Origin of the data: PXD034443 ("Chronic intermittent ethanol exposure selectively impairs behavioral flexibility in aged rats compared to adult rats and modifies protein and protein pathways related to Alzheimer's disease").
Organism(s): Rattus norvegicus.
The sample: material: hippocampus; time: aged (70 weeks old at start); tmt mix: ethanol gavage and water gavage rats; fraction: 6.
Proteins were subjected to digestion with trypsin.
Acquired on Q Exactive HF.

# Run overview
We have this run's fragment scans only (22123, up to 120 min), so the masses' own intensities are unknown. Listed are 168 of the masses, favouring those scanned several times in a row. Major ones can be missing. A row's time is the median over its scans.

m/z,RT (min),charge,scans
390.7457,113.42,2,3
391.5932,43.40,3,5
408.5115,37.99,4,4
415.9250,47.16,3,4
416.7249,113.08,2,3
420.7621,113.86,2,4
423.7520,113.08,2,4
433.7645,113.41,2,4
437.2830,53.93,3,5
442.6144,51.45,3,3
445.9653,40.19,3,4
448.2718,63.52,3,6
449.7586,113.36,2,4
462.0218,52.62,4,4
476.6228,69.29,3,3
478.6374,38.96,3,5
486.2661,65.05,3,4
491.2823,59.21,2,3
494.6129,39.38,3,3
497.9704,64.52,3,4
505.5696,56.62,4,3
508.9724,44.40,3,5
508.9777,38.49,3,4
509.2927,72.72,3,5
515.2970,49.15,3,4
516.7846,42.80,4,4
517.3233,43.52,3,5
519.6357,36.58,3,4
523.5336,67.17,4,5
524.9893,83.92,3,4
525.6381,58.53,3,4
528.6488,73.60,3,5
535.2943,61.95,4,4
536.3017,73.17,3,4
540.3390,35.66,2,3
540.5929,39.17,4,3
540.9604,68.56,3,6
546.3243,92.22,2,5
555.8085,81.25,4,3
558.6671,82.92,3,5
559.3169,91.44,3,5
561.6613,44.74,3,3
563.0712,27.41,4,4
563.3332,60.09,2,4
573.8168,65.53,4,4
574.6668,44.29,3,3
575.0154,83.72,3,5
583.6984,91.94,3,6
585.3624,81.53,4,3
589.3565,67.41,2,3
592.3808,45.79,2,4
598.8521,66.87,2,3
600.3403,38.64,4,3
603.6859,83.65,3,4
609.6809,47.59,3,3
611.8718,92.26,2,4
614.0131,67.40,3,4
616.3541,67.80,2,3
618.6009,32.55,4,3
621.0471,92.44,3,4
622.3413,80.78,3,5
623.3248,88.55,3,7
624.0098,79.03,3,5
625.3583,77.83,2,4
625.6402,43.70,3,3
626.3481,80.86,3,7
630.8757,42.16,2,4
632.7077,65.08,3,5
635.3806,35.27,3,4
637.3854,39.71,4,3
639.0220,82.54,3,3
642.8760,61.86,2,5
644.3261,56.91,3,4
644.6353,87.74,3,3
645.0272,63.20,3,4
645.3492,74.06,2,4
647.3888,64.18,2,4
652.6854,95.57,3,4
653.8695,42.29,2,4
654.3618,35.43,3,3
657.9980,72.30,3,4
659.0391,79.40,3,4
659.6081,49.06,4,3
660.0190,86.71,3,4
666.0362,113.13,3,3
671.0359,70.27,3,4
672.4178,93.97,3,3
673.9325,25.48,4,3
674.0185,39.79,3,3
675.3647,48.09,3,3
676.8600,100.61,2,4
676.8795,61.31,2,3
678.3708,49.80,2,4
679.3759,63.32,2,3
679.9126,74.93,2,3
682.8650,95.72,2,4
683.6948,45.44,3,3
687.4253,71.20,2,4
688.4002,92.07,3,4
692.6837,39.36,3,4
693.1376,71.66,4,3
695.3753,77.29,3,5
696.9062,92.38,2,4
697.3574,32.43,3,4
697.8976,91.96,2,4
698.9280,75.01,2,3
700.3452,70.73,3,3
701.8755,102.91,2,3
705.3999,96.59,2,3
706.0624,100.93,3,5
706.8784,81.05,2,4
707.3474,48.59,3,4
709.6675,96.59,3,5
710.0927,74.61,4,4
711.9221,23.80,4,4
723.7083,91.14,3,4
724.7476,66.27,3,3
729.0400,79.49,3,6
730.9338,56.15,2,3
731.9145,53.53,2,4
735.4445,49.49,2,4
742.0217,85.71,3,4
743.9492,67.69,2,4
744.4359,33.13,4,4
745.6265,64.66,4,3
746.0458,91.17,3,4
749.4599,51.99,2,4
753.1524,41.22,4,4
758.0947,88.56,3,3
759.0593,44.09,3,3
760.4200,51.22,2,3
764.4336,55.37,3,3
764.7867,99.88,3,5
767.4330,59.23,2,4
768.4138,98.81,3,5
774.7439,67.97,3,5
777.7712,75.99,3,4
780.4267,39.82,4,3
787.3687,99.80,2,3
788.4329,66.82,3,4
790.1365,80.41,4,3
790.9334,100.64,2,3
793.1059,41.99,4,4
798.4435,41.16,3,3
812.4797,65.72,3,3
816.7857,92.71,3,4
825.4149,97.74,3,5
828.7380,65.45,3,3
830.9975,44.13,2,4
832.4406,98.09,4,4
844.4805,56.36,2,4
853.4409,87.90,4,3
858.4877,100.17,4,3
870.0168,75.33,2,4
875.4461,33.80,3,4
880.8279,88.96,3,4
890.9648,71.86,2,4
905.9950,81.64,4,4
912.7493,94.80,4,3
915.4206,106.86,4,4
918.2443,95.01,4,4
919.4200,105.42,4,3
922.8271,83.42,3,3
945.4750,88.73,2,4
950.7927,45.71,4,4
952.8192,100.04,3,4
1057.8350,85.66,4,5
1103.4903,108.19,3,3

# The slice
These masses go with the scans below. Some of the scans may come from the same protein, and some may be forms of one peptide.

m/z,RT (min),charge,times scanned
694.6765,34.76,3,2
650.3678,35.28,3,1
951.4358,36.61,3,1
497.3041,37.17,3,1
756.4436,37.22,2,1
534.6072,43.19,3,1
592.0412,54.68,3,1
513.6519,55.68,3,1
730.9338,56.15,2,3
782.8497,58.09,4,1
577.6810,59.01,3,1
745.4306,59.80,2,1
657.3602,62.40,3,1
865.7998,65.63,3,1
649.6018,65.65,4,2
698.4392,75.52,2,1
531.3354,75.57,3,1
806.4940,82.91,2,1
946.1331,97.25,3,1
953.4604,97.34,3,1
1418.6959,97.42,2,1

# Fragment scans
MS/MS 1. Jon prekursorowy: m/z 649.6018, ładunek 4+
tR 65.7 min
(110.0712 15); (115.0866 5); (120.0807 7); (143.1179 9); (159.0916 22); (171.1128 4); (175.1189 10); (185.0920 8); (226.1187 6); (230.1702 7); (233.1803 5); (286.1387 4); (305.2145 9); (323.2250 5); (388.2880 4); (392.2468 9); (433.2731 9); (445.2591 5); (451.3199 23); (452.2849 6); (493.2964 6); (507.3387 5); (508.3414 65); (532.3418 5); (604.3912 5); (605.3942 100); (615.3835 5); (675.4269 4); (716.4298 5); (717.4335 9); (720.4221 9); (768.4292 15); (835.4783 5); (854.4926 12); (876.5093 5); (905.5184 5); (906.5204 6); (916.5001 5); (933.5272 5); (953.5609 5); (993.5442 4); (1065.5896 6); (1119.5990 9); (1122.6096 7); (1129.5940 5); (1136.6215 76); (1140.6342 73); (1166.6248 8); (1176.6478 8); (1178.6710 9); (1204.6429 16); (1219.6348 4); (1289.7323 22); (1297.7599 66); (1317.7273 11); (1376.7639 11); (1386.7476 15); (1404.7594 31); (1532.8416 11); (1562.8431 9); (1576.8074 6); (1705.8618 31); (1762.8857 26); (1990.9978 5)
Match: [TMTpro]-QVMNRPSSISWDGLDPGK[TMTpro], 99%
Peak assignments:
143.12 → GL-CO internal
159.09 → W immonium
171.11 → GL internal
185.09 → PS internal
286.14 → DGL internal
305.21 → tag ion
433.27 → b1
451.32 → y1
508.34 → y2
532.34 → b2
605.39 → y3
720.42 → y4
916.50 → b5-NH3
933.53 → b5
1176.65 → a8
1204.64 → b8
1289.73 → a9
1317.73 → b9
1376.76 → a10
1386.75 → b10-H2O
1404.76 → b10
1705.86 → b12
1762.89 → b13
1991.00 → b15

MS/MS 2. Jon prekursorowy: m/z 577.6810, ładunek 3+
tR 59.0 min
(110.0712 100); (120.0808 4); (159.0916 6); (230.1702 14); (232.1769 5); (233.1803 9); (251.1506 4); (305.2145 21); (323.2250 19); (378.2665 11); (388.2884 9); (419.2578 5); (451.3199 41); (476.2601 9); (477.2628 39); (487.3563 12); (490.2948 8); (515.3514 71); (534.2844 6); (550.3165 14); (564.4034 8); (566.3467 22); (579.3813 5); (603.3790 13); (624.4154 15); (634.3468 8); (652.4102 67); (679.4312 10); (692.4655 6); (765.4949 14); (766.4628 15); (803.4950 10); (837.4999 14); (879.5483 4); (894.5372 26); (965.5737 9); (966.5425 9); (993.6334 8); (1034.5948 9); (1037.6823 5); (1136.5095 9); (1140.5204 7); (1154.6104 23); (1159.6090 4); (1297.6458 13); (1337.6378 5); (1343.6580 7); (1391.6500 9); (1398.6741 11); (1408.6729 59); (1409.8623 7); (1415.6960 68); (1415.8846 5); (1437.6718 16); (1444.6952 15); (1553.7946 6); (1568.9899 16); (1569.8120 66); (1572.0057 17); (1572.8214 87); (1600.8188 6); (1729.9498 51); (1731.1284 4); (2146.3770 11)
Match: [TMTpro]-PLHLEASLDK[TMTpro], 99%
Peak assignments:
110.07 → H immonium
305.21 → tag ion
419.26 → y5²⁺
451.32 → y1
487.36 → a2
515.35 → b2
566.35 → y2
624.42 → a3
652.41 → b3
679.43 → y3
765.49 → b4
766.46 → y4
837.50 → y5
894.54 → b5
965.57 → b6
966.54 → y6
1034.59 → b7-H2O

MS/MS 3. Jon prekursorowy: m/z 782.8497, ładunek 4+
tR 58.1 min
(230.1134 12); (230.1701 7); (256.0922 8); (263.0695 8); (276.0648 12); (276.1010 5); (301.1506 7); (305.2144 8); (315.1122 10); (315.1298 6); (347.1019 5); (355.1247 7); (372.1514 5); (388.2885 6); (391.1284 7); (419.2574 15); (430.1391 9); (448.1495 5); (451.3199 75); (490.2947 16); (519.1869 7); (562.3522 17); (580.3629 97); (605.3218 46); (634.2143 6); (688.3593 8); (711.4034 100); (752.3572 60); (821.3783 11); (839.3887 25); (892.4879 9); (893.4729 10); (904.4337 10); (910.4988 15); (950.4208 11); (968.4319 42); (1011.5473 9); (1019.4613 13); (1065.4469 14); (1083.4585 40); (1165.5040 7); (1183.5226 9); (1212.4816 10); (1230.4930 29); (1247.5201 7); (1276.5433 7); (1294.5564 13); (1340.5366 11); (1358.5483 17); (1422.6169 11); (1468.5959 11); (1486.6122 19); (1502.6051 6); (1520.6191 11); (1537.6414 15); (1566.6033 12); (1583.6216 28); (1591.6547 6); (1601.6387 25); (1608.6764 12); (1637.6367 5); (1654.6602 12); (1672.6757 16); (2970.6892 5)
Match: [TMTpro]-NADM[Oxidation]SEDM[Oxidation]QQDAVDC[Carbamidomethyl]ATQAMEK[TMTpro], 99%
Peak assignments:
230.11 → TQ internal
263.07 → DM[Oxidation] internal
276.06 → DC[Carbamidomethyl] internal
276.10 → M[Oxidation]Q internal
301.15 → ATQ internal
305.21 → tag ion
315.13 → QDA internal
347.10 → DC[Carbamidomethyl]A internal
372.15 → QQD internal
391.13 → DM[Oxidation]Q internal
419.26 → b1
448.15 → DC[Carbamidomethyl]AT internal
451.32 → y1
490.29 → b2
519.19 → DM[Oxidation]QQ internal
562.35 → y2-H2O
580.36 → y2
605.32 → b3
688.36 → b4-CH4SO
711.40 → y3
752.36 → b4
821.38 → b5-H2O
839.39 → b5
892.49 → y5-H2O
893.47 → y5-NH3
904.43 → b6-CH4SO
910.50 → y5
950.42 → b6-H2O
968.43 → b6
1011.55 → y6
1019.46 → b7-CH4SO
1065.45 → b7-H2O
1083.46 → b7
1212.48 → b8-H2O
1230.49 → b8
1294.56 → b9-CH4SO
1340.54 → b9-H2O
1358.55 → b9
1422.62 → b10-CH4SO
1468.60 → b10-H2O
1486.61 → b10
1537.64 → b11-CH4SO
1583.62 → b11-H2O
1601.64 → b11
1608.68 → b12-CH4SO
1654.66 → b12-H2O
1672.68 → b12

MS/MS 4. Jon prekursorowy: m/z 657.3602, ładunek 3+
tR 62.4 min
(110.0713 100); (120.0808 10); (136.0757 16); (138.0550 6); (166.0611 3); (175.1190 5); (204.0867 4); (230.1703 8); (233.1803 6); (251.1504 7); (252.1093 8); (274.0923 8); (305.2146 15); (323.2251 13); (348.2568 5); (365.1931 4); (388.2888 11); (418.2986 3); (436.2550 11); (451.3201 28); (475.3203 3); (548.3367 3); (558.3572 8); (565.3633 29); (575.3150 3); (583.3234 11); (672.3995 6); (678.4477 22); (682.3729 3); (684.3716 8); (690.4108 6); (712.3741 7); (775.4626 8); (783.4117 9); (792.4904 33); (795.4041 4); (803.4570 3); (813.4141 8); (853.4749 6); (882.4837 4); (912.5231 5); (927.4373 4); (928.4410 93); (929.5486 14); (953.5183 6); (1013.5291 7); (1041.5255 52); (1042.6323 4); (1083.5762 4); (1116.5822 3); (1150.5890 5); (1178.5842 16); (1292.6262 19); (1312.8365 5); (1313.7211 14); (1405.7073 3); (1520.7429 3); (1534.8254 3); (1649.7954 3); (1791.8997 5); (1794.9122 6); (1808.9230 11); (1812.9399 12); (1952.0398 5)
Match: [TMTpro]-MFTEDLHNLNK[TMTpro], 99%
Peak assignments:
110.07 → H immonium
120.08 → F immonium
251.15 → LH internal
252.11 → HN internal
305.21 → tag ion
365.19 → LHN internal
436.26 → b1
451.32 → y1
548.34 → y2-NH3
565.36 → y2
583.32 → b2
678.45 → y3
684.37 → b3
775.46 → y4-NH3
792.49 → y4
795.40 → b4-H2O
813.41 → b4
912.52 → y5-NH3
928.44 → b5
929.55 → y5
1013.53 → a6
1041.53 → b6
1042.63 → y6
1150.59 → a7
1178.58 → b7
1292.63 → b8
1405.71 → b9
1534.83 → y10

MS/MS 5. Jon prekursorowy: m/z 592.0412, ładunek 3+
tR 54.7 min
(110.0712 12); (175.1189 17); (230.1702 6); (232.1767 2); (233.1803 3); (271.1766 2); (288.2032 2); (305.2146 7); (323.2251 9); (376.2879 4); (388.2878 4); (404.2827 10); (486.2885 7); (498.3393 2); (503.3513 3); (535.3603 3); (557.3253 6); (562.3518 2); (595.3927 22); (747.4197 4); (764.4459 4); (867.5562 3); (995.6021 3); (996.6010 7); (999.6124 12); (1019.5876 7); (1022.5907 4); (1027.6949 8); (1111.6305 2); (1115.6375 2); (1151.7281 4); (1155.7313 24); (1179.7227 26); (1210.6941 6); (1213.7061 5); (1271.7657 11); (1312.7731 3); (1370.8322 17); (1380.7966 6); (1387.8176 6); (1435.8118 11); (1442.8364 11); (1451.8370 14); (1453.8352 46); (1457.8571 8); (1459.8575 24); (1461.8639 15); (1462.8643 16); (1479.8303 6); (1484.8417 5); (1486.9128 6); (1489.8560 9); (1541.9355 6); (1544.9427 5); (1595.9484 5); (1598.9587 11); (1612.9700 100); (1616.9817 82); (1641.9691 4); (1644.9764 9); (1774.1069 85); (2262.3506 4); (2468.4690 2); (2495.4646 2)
Match: [TMTpro]-VVDEK[TMTpro]PPIIR, 99%
Peak assignments:
175.12 → y1
271.18 → y2-NH3
288.20 → y2
305.21 → tag ion
376.29 → a1
404.28 → b1
498.34 → y4
503.35 → b2
595.39 → y5
747.42 → b4
1027.69 → y6
1151.73 → a5
1179.72 → b5
1271.77 → y8
1370.83 → y9
1486.91 → b8
1774.11 → p

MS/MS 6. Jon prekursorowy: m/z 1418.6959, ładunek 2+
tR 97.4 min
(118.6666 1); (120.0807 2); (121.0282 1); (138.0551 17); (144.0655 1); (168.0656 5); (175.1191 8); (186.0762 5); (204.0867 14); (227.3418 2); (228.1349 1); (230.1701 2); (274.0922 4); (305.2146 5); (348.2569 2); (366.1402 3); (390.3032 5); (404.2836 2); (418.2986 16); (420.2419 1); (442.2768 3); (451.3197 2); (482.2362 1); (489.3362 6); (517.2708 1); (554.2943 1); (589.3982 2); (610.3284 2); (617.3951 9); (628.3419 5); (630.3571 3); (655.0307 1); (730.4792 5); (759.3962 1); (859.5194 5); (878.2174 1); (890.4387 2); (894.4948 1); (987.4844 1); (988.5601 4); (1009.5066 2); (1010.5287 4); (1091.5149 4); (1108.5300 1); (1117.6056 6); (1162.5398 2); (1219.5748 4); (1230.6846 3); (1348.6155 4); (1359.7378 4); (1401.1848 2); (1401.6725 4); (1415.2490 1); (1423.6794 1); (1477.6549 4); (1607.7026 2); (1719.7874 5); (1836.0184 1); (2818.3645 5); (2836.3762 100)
Match: [TMTpro]-IAQLEEELEEEQSNMELLNDR, 99%
Peak assignments:
175.12 → y1
305.21 → tag ion
390.30 → a1
418.30 → b1
489.34 → b2
517.27 → y4
589.40 → a3
617.40 → b3
630.36 → y5
730.48 → b4
759.40 → y6
859.52 → b5
890.44 → y7
988.56 → b6
1091.51 → y9
1117.61 → b7
1219.57 → y10
1230.68 → b8
1348.62 → y11
1359.74 → b9
1477.65 → y12
1719.79 → y14
2836.38 → p

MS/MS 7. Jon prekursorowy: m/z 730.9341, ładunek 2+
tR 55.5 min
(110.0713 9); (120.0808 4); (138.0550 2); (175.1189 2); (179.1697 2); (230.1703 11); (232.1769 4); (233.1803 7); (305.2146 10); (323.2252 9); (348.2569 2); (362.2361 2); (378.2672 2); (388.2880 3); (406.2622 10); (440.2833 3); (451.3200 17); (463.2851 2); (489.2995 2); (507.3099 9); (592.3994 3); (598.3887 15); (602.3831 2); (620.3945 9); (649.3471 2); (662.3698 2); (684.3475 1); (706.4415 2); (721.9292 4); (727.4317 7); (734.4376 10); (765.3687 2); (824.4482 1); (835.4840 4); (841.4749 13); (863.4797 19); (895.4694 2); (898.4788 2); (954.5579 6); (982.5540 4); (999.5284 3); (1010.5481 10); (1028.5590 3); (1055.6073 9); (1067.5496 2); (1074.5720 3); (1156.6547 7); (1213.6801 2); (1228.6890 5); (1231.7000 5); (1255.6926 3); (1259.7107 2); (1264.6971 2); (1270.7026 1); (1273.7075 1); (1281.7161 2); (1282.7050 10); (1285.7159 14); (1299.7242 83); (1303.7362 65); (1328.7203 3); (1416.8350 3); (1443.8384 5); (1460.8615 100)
Match: [TMTpro]-TTLNEFK[TMTpro], 99%
Peak assignments:
120.08 → F immonium
305.21 → tag ion
378.27 → a1
406.26 → b1
451.32 → y1
489.30 → b2-H2O
507.31 → b2
592.40 → a3
598.39 → y2
602.38 → b3-H2O
620.39 → b3
706.44 → a4
721.93 → p-H2O²⁺
727.43 → y3
734.44 → b4
824.45 → y4-NH3
835.48 → a5
841.47 → y4
863.48 → b5
954.56 → y5
982.55 → a6
1010.55 → b6
1055.61 → y6
1460.86 → p

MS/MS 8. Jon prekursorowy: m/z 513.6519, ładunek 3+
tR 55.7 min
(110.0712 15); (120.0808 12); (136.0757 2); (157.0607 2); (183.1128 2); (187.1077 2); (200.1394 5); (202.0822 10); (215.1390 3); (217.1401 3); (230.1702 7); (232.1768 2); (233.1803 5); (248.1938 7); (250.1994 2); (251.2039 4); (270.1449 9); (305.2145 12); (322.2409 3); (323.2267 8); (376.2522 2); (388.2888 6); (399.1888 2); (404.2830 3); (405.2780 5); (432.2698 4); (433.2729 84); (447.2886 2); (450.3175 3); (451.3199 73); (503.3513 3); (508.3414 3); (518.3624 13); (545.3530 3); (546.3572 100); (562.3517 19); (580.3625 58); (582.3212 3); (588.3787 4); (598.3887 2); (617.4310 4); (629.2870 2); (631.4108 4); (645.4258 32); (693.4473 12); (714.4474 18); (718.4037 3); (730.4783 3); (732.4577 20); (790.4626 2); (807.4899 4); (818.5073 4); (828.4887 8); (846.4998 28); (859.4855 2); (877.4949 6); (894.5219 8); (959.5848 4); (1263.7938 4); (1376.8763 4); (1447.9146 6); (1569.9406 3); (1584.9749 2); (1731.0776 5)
Match: [TMTpro]-QIVSNLEK[TMTpro], 55% or [TMTpro]-QLVSNLEK[TMTpro], 40%
Peak assignments (first sequence):
187.11 → VS internal
202.08 → SN internal
305.21 → tag ion
405.28 → a1
433.27 → b1
451.32 → y1
518.36 → a2
546.36 → b2
562.35 → y2-H2O
580.36 → y2
617.43 → a3
645.43 → b3
693.45 → y3
714.45 → b4-H2O
732.46 → b4
790.46 → y4-NH3
807.49 → y4
818.51 → a5
828.49 → b5-H2O
846.50 → b5
877.49 → y5-NH3
894.52 → y5
959.58 → b6

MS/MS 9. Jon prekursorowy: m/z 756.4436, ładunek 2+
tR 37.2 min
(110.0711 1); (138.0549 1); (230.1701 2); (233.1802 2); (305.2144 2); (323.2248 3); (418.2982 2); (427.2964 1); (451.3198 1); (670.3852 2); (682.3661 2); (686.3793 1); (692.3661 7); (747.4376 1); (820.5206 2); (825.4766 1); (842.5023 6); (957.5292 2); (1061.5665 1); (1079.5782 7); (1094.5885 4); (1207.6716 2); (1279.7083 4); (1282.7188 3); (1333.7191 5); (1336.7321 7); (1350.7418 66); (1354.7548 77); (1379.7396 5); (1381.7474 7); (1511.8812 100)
Match: [TMTpro]-LHDQLAGK[TMTpro] with a sodium ion in place of a proton (+21.982 Da); the site is not settled, 40%
Peak assignments:
110.07 → H immonium
305.21 → tag ion
418.30 → b1
451.32 → y1
692.37 → b3
747.44 → p-H2O²⁺
820.52 → y5
957.53 → y6
1061.57 → b7
1094.59 → y7
1511.88 → p

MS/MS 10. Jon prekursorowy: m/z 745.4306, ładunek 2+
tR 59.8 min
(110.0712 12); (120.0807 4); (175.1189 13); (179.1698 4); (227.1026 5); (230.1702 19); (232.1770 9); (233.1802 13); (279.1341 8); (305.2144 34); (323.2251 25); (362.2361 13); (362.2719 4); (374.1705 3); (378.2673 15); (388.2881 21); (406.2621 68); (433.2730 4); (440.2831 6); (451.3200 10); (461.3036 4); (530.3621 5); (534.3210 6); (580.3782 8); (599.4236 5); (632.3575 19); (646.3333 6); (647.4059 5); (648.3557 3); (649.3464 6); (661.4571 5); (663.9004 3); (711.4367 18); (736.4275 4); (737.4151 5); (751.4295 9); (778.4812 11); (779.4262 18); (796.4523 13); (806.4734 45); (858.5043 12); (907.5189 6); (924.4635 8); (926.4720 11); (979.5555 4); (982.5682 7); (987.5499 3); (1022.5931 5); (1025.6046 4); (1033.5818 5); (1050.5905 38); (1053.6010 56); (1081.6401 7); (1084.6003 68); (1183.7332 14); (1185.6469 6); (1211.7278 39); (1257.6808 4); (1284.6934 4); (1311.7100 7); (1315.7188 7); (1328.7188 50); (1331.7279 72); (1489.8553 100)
Match: [TMTpro]-TPEFK[TMTpro]PY, 95%
Peak assignments:
120.08 → F immonium
279.13 → y2
305.21 → tag ion
374.17 → PEF internal
378.27 → a1
406.26 → b1
632.36 → b3
711.44 → y3
736.43 → p-H2O²⁺
751.43 → a4
779.43 → b4
806.47 → PEFK[TMTpro] internal
858.50 → y4
987.55 → y5
1084.60 → y6
1183.73 → a5
1211.73 → b5
1489.86 → p

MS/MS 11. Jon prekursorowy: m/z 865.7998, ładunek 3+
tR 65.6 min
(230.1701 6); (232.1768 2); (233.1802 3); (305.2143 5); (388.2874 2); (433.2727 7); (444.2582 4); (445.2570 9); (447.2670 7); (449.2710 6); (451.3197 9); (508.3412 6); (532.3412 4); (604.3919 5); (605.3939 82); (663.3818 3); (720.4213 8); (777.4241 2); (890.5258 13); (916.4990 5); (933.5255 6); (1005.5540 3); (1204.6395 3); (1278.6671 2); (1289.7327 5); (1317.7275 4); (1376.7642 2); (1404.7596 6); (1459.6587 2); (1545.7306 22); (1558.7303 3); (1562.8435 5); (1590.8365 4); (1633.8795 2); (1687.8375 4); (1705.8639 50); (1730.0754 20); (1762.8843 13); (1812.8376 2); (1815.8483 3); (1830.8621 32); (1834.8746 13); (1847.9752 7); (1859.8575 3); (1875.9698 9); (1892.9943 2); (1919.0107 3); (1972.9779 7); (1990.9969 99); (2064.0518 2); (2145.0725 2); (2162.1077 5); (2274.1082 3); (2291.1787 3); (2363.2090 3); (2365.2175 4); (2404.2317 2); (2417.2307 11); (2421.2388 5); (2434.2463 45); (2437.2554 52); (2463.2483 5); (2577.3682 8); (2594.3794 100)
Same neutral mass as scan 1, at another charge and at about the same time. Recurring here: scan 1's b10, b12, b13, b15, y1, y2, y3 and y4.
Match: [TMTpro]-QVMNRPSSISWDGLDPGK[TMTpro], 99%
Peak assignments:
305.21 → tag ion
433.27 → b1
451.32 → y1
508.34 → y2
532.34 → b2
605.39 → y3
663.38 → b3
720.42 → y4
777.42 → b4
890.53 → y6
916.50 → b5-NH3
933.53 → b5
1005.55 → y7
1204.64 → b8
1278.67 → y9
1289.73 → a9
1317.73 → b9
1376.76 → a10
1404.76 → b10
1562.84 → a11
1590.84 → b11
1705.86 → b12
1762.88 → b13
1847.98 → a14
1875.97 → b14
1972.98 → b15-H2O
1991.00 → b15
2064.05 → y16
2145.07 → b17

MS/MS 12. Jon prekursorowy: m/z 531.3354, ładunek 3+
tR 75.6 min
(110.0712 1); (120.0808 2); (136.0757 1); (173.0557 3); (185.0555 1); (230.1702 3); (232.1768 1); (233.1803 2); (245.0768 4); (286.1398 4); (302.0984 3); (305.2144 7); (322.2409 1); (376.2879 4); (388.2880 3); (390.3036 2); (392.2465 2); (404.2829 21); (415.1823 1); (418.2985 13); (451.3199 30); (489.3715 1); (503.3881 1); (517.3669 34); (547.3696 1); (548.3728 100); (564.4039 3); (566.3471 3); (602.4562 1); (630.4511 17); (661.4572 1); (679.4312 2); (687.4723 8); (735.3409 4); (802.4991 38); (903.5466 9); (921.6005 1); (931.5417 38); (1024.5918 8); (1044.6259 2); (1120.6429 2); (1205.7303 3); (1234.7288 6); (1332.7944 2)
Match: [TMTpro]-VILGDELPK[TMTpro], 99%
Peak assignments:
173.06 → GD internal
245.08 → DE internal
286.14 → LGD internal
302.10 → GDE internal
305.21 → tag ion
376.29 → a1
404.28 → b1
415.18 → LGDE internal
451.32 → y1
489.37 → a2
517.37 → b2
548.37 → y2
602.46 → a3
630.45 → b3
661.46 → y3
687.47 → b4
802.50 → b5
903.55 → a6
931.54 → b6
1044.63 → b7

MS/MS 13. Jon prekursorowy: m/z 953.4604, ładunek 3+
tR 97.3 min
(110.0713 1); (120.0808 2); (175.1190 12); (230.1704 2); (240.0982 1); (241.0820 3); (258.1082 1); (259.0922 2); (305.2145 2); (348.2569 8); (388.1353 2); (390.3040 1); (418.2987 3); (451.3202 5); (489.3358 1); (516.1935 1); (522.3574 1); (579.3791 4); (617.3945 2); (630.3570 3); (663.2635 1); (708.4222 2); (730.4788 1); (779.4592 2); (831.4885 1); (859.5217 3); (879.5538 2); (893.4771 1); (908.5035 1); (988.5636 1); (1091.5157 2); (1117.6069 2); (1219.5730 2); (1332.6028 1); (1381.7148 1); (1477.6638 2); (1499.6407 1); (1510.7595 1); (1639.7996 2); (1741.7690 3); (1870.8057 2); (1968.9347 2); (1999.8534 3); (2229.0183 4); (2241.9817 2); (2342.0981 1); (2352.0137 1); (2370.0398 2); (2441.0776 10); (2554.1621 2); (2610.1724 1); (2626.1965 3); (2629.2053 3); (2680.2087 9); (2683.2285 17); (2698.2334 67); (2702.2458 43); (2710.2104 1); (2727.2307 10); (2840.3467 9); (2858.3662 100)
Compared with scan 6, this peptide measures about 21.98 Da heavier. Recurring here: that scan's b5, b6, b7, y1, y5, y9, y10 and y12. Shifted by that mass: that scan's b9 to 1381.71, y14 to 1741.77.
Match: [TMTpro]-IAQLEEELEEEQSNMELLNDR with a sodium ion in place of a proton (+21.982 Da) (unlocalised), 90%
Peak assignments:
175.12 → y1
305.21 → tag ion
390.30 → a1
418.30 → b1
489.34 → b2
617.39 → b3
630.36 → y5
730.48 → b4
859.52 → b5
988.56 → b6
1091.52 → y9
1117.61 → b7
1219.57 → y10
1381.71 → b9
1477.66 → y12
1510.76 → b10
1639.80 → b11
1741.77 → y14
1870.81 → y15
1968.93 → b14
1999.85 → y16
2229.02 → b16
2241.98 → y18
2342.10 → b17
2352.01 → y19-H2O
2370.04 → y19
2441.08 → y20
2858.37 → p

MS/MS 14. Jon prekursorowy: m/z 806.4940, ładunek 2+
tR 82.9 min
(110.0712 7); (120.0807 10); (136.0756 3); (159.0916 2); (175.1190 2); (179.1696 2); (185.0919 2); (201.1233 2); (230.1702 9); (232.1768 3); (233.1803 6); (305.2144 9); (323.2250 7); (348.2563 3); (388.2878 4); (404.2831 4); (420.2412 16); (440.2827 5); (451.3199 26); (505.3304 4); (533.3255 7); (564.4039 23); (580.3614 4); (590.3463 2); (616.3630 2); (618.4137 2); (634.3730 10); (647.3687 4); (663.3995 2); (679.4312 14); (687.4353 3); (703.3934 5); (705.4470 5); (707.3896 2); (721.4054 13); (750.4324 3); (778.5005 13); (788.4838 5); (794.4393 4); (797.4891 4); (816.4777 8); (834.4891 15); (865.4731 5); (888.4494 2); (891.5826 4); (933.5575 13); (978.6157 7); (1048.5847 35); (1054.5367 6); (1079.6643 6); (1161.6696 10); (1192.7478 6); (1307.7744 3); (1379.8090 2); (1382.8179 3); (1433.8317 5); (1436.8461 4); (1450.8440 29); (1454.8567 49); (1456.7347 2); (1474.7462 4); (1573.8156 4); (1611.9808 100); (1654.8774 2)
Match: [TMTpro]-DLTSIVDIK[TMTpro], 99%
Peak assignments:
201.12 → SI internal
305.21 → tag ion
420.24 → b1
451.32 → y1
505.33 → a2
533.33 → b2
564.40 → y2
616.36 → b3-H2O
634.37 → b3
679.43 → y3
703.39 → b4-H2O
721.41 → b4
778.50 → y4
797.49 → p-H2O²⁺
816.48 → b5-H2O
834.49 → b5
891.58 → y5
933.56 → b6
978.62 → y6
1048.58 → b7
1079.66 → y7
1161.67 → b8
1192.75 → y8
1611.98 → p

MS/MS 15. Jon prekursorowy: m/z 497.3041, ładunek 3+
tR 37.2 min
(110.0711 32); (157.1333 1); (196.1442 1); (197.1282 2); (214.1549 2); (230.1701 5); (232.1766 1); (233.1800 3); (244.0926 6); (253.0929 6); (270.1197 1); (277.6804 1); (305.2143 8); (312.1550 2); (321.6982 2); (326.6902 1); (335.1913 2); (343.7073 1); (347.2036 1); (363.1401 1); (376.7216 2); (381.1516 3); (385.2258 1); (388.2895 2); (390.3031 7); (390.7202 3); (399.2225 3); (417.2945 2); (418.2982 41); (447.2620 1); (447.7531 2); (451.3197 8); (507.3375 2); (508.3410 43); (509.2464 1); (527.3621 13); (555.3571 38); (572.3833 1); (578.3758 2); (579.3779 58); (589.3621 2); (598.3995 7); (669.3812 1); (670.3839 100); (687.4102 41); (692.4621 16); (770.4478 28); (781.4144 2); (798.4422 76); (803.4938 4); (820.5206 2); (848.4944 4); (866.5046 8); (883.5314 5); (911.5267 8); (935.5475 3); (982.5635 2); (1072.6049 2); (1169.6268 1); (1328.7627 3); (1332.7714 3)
Match: [TMTpro]-LHDQLAGK[TMTpro], 99%
Peak assignments:
110.07 → H immonium
244.09 → DQ internal
253.09 → HD internal
305.21 → tag ion
326.69 → b3-H2O²⁺
381.15 → HDQ internal
390.30 → a1
390.72 → b4-H2O²⁺
418.30 → b1
447.26 → b5-H2O²⁺
447.75 → b5-NH3²⁺
451.32 → y1
508.34 → y2
527.36 → a2
555.36 → b2
579.38 → y3
670.38 → b3
692.46 → y4
770.45 → a4
781.41 → b4-NH3
798.44 → b4
803.49 → y5-NH3
820.52 → y5
883.53 → a5
911.53 → b5
935.55 → y6
982.56 → b6
1072.60 → y7

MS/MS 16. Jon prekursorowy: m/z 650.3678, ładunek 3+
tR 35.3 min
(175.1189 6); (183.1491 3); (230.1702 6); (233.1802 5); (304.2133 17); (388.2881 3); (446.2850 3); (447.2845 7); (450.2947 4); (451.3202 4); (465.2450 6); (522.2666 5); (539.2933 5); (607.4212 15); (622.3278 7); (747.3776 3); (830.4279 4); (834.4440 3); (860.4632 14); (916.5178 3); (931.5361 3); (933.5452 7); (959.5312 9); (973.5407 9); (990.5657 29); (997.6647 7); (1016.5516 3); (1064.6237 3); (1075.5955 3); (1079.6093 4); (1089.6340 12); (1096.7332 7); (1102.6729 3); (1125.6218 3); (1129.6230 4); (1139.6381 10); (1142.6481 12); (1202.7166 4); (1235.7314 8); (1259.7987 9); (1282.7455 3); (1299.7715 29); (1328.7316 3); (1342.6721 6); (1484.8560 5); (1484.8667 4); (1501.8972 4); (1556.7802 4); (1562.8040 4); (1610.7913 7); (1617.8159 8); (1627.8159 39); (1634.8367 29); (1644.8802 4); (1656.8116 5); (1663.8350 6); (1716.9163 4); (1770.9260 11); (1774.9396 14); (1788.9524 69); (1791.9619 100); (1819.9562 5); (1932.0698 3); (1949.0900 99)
Match: [TMTpro]-C[Carbamidomethyl]GQPLVGPNDK[TMTpro]R, 99%
Peak assignments:
175.12 → y1
304.21 → y2²⁺
465.25 → b1
522.27 → b2
607.42 → y2
622.33 → a3
747.38 → b4
860.46 → b5
916.52 → y5-NH3
931.54 → a6
933.55 → y5
959.53 → b6
973.54 → y6-NH3
990.57 → y6
1016.55 → b7
1089.63 → y7
1202.72 → y8
1282.75 → y9-NH3
1299.77 → y9
1342.67 → b10
1484.86 → y11
1949.09 → p

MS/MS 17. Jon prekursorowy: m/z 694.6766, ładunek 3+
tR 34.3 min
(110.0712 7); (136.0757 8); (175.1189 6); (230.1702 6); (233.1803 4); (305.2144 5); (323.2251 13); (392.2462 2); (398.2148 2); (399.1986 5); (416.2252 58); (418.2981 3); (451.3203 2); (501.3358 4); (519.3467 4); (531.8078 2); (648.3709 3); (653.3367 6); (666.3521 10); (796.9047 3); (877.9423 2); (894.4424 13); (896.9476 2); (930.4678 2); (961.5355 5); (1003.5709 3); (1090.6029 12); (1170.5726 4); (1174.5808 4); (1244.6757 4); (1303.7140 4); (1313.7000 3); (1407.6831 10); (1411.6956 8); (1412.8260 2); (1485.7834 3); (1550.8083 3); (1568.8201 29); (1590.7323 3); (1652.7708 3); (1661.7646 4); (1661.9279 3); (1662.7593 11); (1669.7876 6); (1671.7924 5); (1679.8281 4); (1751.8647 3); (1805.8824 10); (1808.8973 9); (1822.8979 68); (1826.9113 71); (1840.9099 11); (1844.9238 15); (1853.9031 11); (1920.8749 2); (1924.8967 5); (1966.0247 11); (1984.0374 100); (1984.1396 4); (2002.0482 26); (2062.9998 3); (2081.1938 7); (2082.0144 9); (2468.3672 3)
Match: no reliable match

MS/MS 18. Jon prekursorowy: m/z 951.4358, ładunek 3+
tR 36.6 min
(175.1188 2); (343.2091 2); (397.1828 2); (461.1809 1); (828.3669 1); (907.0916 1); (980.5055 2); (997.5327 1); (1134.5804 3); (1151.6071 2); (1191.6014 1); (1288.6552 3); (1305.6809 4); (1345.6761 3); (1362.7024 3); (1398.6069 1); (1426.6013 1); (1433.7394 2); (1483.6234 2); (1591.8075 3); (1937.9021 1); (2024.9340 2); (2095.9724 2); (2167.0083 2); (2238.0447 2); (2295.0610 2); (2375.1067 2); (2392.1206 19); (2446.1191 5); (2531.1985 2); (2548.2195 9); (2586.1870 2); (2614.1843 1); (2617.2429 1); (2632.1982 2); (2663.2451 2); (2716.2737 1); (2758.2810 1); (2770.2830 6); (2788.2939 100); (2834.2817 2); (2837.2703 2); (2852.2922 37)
Match: [Acetyl]-M[Oxidation]DRPGAAASGC[Carbamidomethyl]ESAAGPGPGPGASWRPAR, 99%
Peak assignments:
175.12 → y1
343.21 → y3
397.18 → b3-CH4SO
461.18 → b3
828.37 → b8
980.51 → y9-NH3
997.53 → y9
1134.58 → y11-NH3
1151.61 → y11
1191.60 → y12-NH3
1288.66 → y13-NH3
1305.68 → y13
1345.68 → y14-NH3
1362.70 → y14
1426.60 → b15-CH4SO
1433.74 → y15
1483.62 → b16-CH4SO
1591.81 → y17
1937.90 → y20
2024.93 → y21
2095.97 → y22
2167.01 → y23
2238.04 → y24
2295.06 → y25
2375.11 → y26-NH3
2392.12 → y26
2531.20 → y27-NH3
2548.22 → y27
2614.18 → b28-CH4SO
2663.25 → y28
2852.29 → p

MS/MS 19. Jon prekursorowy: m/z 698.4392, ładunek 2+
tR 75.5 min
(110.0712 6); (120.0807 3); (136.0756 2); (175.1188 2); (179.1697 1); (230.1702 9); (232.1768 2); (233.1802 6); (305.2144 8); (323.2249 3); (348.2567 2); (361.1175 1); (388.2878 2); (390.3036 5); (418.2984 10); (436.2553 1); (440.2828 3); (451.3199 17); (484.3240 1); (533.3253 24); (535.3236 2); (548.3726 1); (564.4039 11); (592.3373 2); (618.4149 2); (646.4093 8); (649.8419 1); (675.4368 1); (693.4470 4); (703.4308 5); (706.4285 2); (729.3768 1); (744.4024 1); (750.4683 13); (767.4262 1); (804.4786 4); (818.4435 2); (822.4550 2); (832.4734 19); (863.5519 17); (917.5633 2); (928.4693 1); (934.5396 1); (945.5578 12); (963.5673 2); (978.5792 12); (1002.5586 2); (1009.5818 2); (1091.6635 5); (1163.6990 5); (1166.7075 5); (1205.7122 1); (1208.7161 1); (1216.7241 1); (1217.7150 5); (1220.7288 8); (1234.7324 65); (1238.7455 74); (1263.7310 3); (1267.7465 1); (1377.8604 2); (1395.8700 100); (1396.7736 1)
Match: [TMTpro]-LDLGELK[TMTpro], 90% or [TMTpro]-LDIGEIK[TMTpro], 5%
Peak assignments (first sequence):
305.21 → tag ion
390.30 → a1
418.30 → b1
451.32 → y1
533.33 → b2
564.40 → y2
618.41 → a3
646.41 → b3
675.44 → y3-H2O
693.45 → y3
703.43 → b4
750.47 → y4
804.48 → a5
832.47 → b5
863.55 → y5
917.56 → a6
945.56 → b6
978.58 → y6
1395.87 → p

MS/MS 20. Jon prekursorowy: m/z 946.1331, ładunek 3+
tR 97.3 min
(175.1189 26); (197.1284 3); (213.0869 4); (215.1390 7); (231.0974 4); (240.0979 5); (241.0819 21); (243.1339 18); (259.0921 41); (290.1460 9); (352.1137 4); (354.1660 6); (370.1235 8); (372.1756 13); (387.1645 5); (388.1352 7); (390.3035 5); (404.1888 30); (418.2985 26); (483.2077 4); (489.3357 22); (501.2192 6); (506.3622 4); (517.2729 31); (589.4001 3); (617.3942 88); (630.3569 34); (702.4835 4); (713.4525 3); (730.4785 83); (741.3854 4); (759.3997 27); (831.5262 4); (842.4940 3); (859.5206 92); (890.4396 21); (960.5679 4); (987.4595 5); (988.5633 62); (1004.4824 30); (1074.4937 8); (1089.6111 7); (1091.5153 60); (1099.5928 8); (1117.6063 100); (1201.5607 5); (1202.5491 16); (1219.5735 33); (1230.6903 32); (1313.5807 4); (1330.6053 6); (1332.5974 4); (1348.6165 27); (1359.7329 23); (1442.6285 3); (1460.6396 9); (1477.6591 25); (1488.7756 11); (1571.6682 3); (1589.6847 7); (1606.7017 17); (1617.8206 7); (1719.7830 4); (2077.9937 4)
The same neutral mass as scan 6, in a different charge state and at about the same time. The peaks in common include that scan's y5, y6, y7, y9, y10, y11, y12 and y14.
Match: [TMTpro]-IAQLEEELEEEQSNMELLNDR, 99%
Peak assignments:
175.12 → y1
215.14 → LE-CO internal
231.10 → EE-CO internal
241.08 → EE-H2O internal
243.13 → LE internal
259.09 → EE internal
290.15 → y2
354.17 → LEE-H2O internal
370.12 → EEE-H2O internal
372.18 → LEE internal
387.16 → y3-NH3
388.14 → EEE internal
390.30 → a1
404.19 → y3
418.30 → b1
489.34 → b2
501.22 → LEEE internal
517.27 → y4
589.40 → a3
617.39 → b3
630.36 → y5
702.48 → a4
713.45 → b4-NH3
730.48 → b4
741.39 → y6-H2O
759.40 → y6
831.53 → a5
842.49 → b5-NH3
859.52 → b5
890.44 → y7
960.57 → a6
987.46 → y8-NH3
988.56 → b6
1004.48 → y8
1074.49 → y9-NH3
1089.61 → a7
1091.52 → y9
1099.59 → b7-H2O
1117.61 → b7
1201.56 → y10-H2O
1202.55 → y10-NH3
1219.57 → y10
1230.69 → b8
1330.61 → y11-H2O
1348.62 → y11
1359.73 → b9
1460.64 → y12-NH3
1477.66 → y12
1488.78 → b10
1589.68 → y13-NH3
1606.70 → y13
1617.82 → b11
1719.78 → y14
2077.99 → b15

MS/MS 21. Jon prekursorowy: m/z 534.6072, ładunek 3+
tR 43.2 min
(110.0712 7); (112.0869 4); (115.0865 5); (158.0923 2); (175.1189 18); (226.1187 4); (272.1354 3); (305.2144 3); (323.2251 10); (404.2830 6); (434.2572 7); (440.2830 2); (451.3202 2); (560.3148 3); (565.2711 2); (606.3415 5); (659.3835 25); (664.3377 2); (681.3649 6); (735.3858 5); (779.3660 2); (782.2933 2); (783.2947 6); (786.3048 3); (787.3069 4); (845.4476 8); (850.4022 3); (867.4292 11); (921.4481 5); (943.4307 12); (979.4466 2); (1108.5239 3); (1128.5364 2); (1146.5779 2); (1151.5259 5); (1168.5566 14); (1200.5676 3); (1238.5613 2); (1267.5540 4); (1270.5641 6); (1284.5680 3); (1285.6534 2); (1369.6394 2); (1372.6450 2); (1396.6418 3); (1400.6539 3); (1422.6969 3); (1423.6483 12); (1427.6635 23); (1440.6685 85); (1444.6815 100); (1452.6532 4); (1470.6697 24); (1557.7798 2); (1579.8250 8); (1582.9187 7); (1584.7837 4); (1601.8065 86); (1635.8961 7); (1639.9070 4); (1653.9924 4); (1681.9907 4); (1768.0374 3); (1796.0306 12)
Match: [TMTpro]-ETAEADVASLNR and a sodium ion in place of a proton (+21.982 Da), position not fixed by the fragments, 90%
Peak assignments:
112.09 → R-NH3 immonium
158.09 → y1-NH3
175.12 → y1
272.14 → y2-NH3
305.21 → tag ion
434.26 → b1
560.31 → y5
606.34 → b3
659.38 → y6
845.45 → y8
943.43 → b6
979.45 → y9-NH3
1151.53 → y11-NH3
1168.56 → y11
1200.57 → b9
1601.81 → p

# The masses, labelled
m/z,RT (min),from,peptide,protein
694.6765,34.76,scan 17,unknown,-
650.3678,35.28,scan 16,[TMTpro]-C[Carbamidomethyl]GQPLVGPNDK[TMTpro]R,Mtmr1
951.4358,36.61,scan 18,[Acetyl]-M[Oxidation]DRPGAAASGC[Carbamidomethyl]ESAAGPGPGPGASWRPAR,Mtmr1
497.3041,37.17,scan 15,[TMTpro]-LHDQLAGK[TMTpro],Pebp1
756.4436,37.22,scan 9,[TMTpro]-LHDQLAGK[TMTpro] with a sodium ion in place of a proton (+21.982 Da); the site is not settled (only a guess),"Pebp1, if the peptide is right"
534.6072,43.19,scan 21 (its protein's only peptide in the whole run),"[TMTpro]-ETAEADVASLNR, carrying a sodium ion in place of a proton (+21.982 Da) at an undetermined site",Tpm1 (or a close relative) (rests on one peptide)
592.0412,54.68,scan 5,[TMTpro]-VVDEK[TMTpro]PPIIR,Acin1
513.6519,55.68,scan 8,[TMTpro]-QIVSNLEK[TMTpro] (I or L uncertain),Myh10 (or a close relative)
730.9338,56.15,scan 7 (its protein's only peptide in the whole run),[TMTpro]-TTLNEFK[TMTpro],Riok3 (rests on one peptide)
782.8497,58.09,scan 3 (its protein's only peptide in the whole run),[TMTpro]-NADM[Oxidation]SEDM[Oxidation]QQDAVDC[Carbamidomethyl]ATQAMEK[TMTpro],Dynll2 (rests on one peptide)
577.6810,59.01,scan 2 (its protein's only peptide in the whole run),[TMTpro]-PLHLEASLDK[TMTpro],Arrb1 (rests on one peptide)
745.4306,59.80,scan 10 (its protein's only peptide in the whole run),[TMTpro]-TPEFK[TMTpro]PY,Mpp3 (rests on one peptide)
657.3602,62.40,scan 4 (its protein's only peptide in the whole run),[TMTpro]-MFTEDLHNLNK[TMTpro],Mrpl51 (rests on one peptide)
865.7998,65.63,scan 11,[TMTpro]-QVMNRPSSISWDGLDPGK[TMTpro],Pebp1
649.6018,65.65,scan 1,[TMTpro]-QVMNRPSSISWDGLDPGK[TMTpro],Pebp1
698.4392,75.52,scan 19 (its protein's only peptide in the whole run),[TMTpro]-LDLGELK[TMTpro],Lrrc4b (or a close relative) (rests on one peptide)
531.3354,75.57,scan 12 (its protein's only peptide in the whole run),[TMTpro]-VILGDELPK[TMTpro],Psmb9 (rests on one peptide)
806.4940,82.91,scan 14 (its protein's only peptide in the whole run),[TMTpro]-DLTSIVDIK[TMTpro],Mycbp2 (rests on one peptide)
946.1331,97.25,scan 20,[TMTpro]-IAQLEEELEEEQSNMELLNDR,Myh10
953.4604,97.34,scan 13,[TMTpro]-IAQLEEELEEEQSNMELLNDR with a sodium ion in place of a proton (+21.982 Da) (unlocalised),Myh10
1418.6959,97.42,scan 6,[TMTpro]-IAQLEEELEEEQSNMELLNDR,Myh10

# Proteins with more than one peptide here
- Scans 1, 11 and 15: 2 peptides of Phosphatidylethanolamine-binding protein 1 (Pebp1, P31044). These scans cover residues 45-62 and 180-187 of its 187 residues. Scan 9 may belong here too.
- Scans 6, 8, 13 and 20: 2 peptides of Myosin-10 (Myh10, Q9JLT0). These scans cover residues 1441-1448 and 1738-1758 of its 1976 residues. 1 of the peptides could also come from a close relative.
- Scans 16 and 18: 2 peptides of phosphatidylinositol-3,5-bisphosphate 3-phosphatase (Mtmr1, A0A8I5Y1D5). These scans cover residues 1-29 and 329-340 of its 689 residues.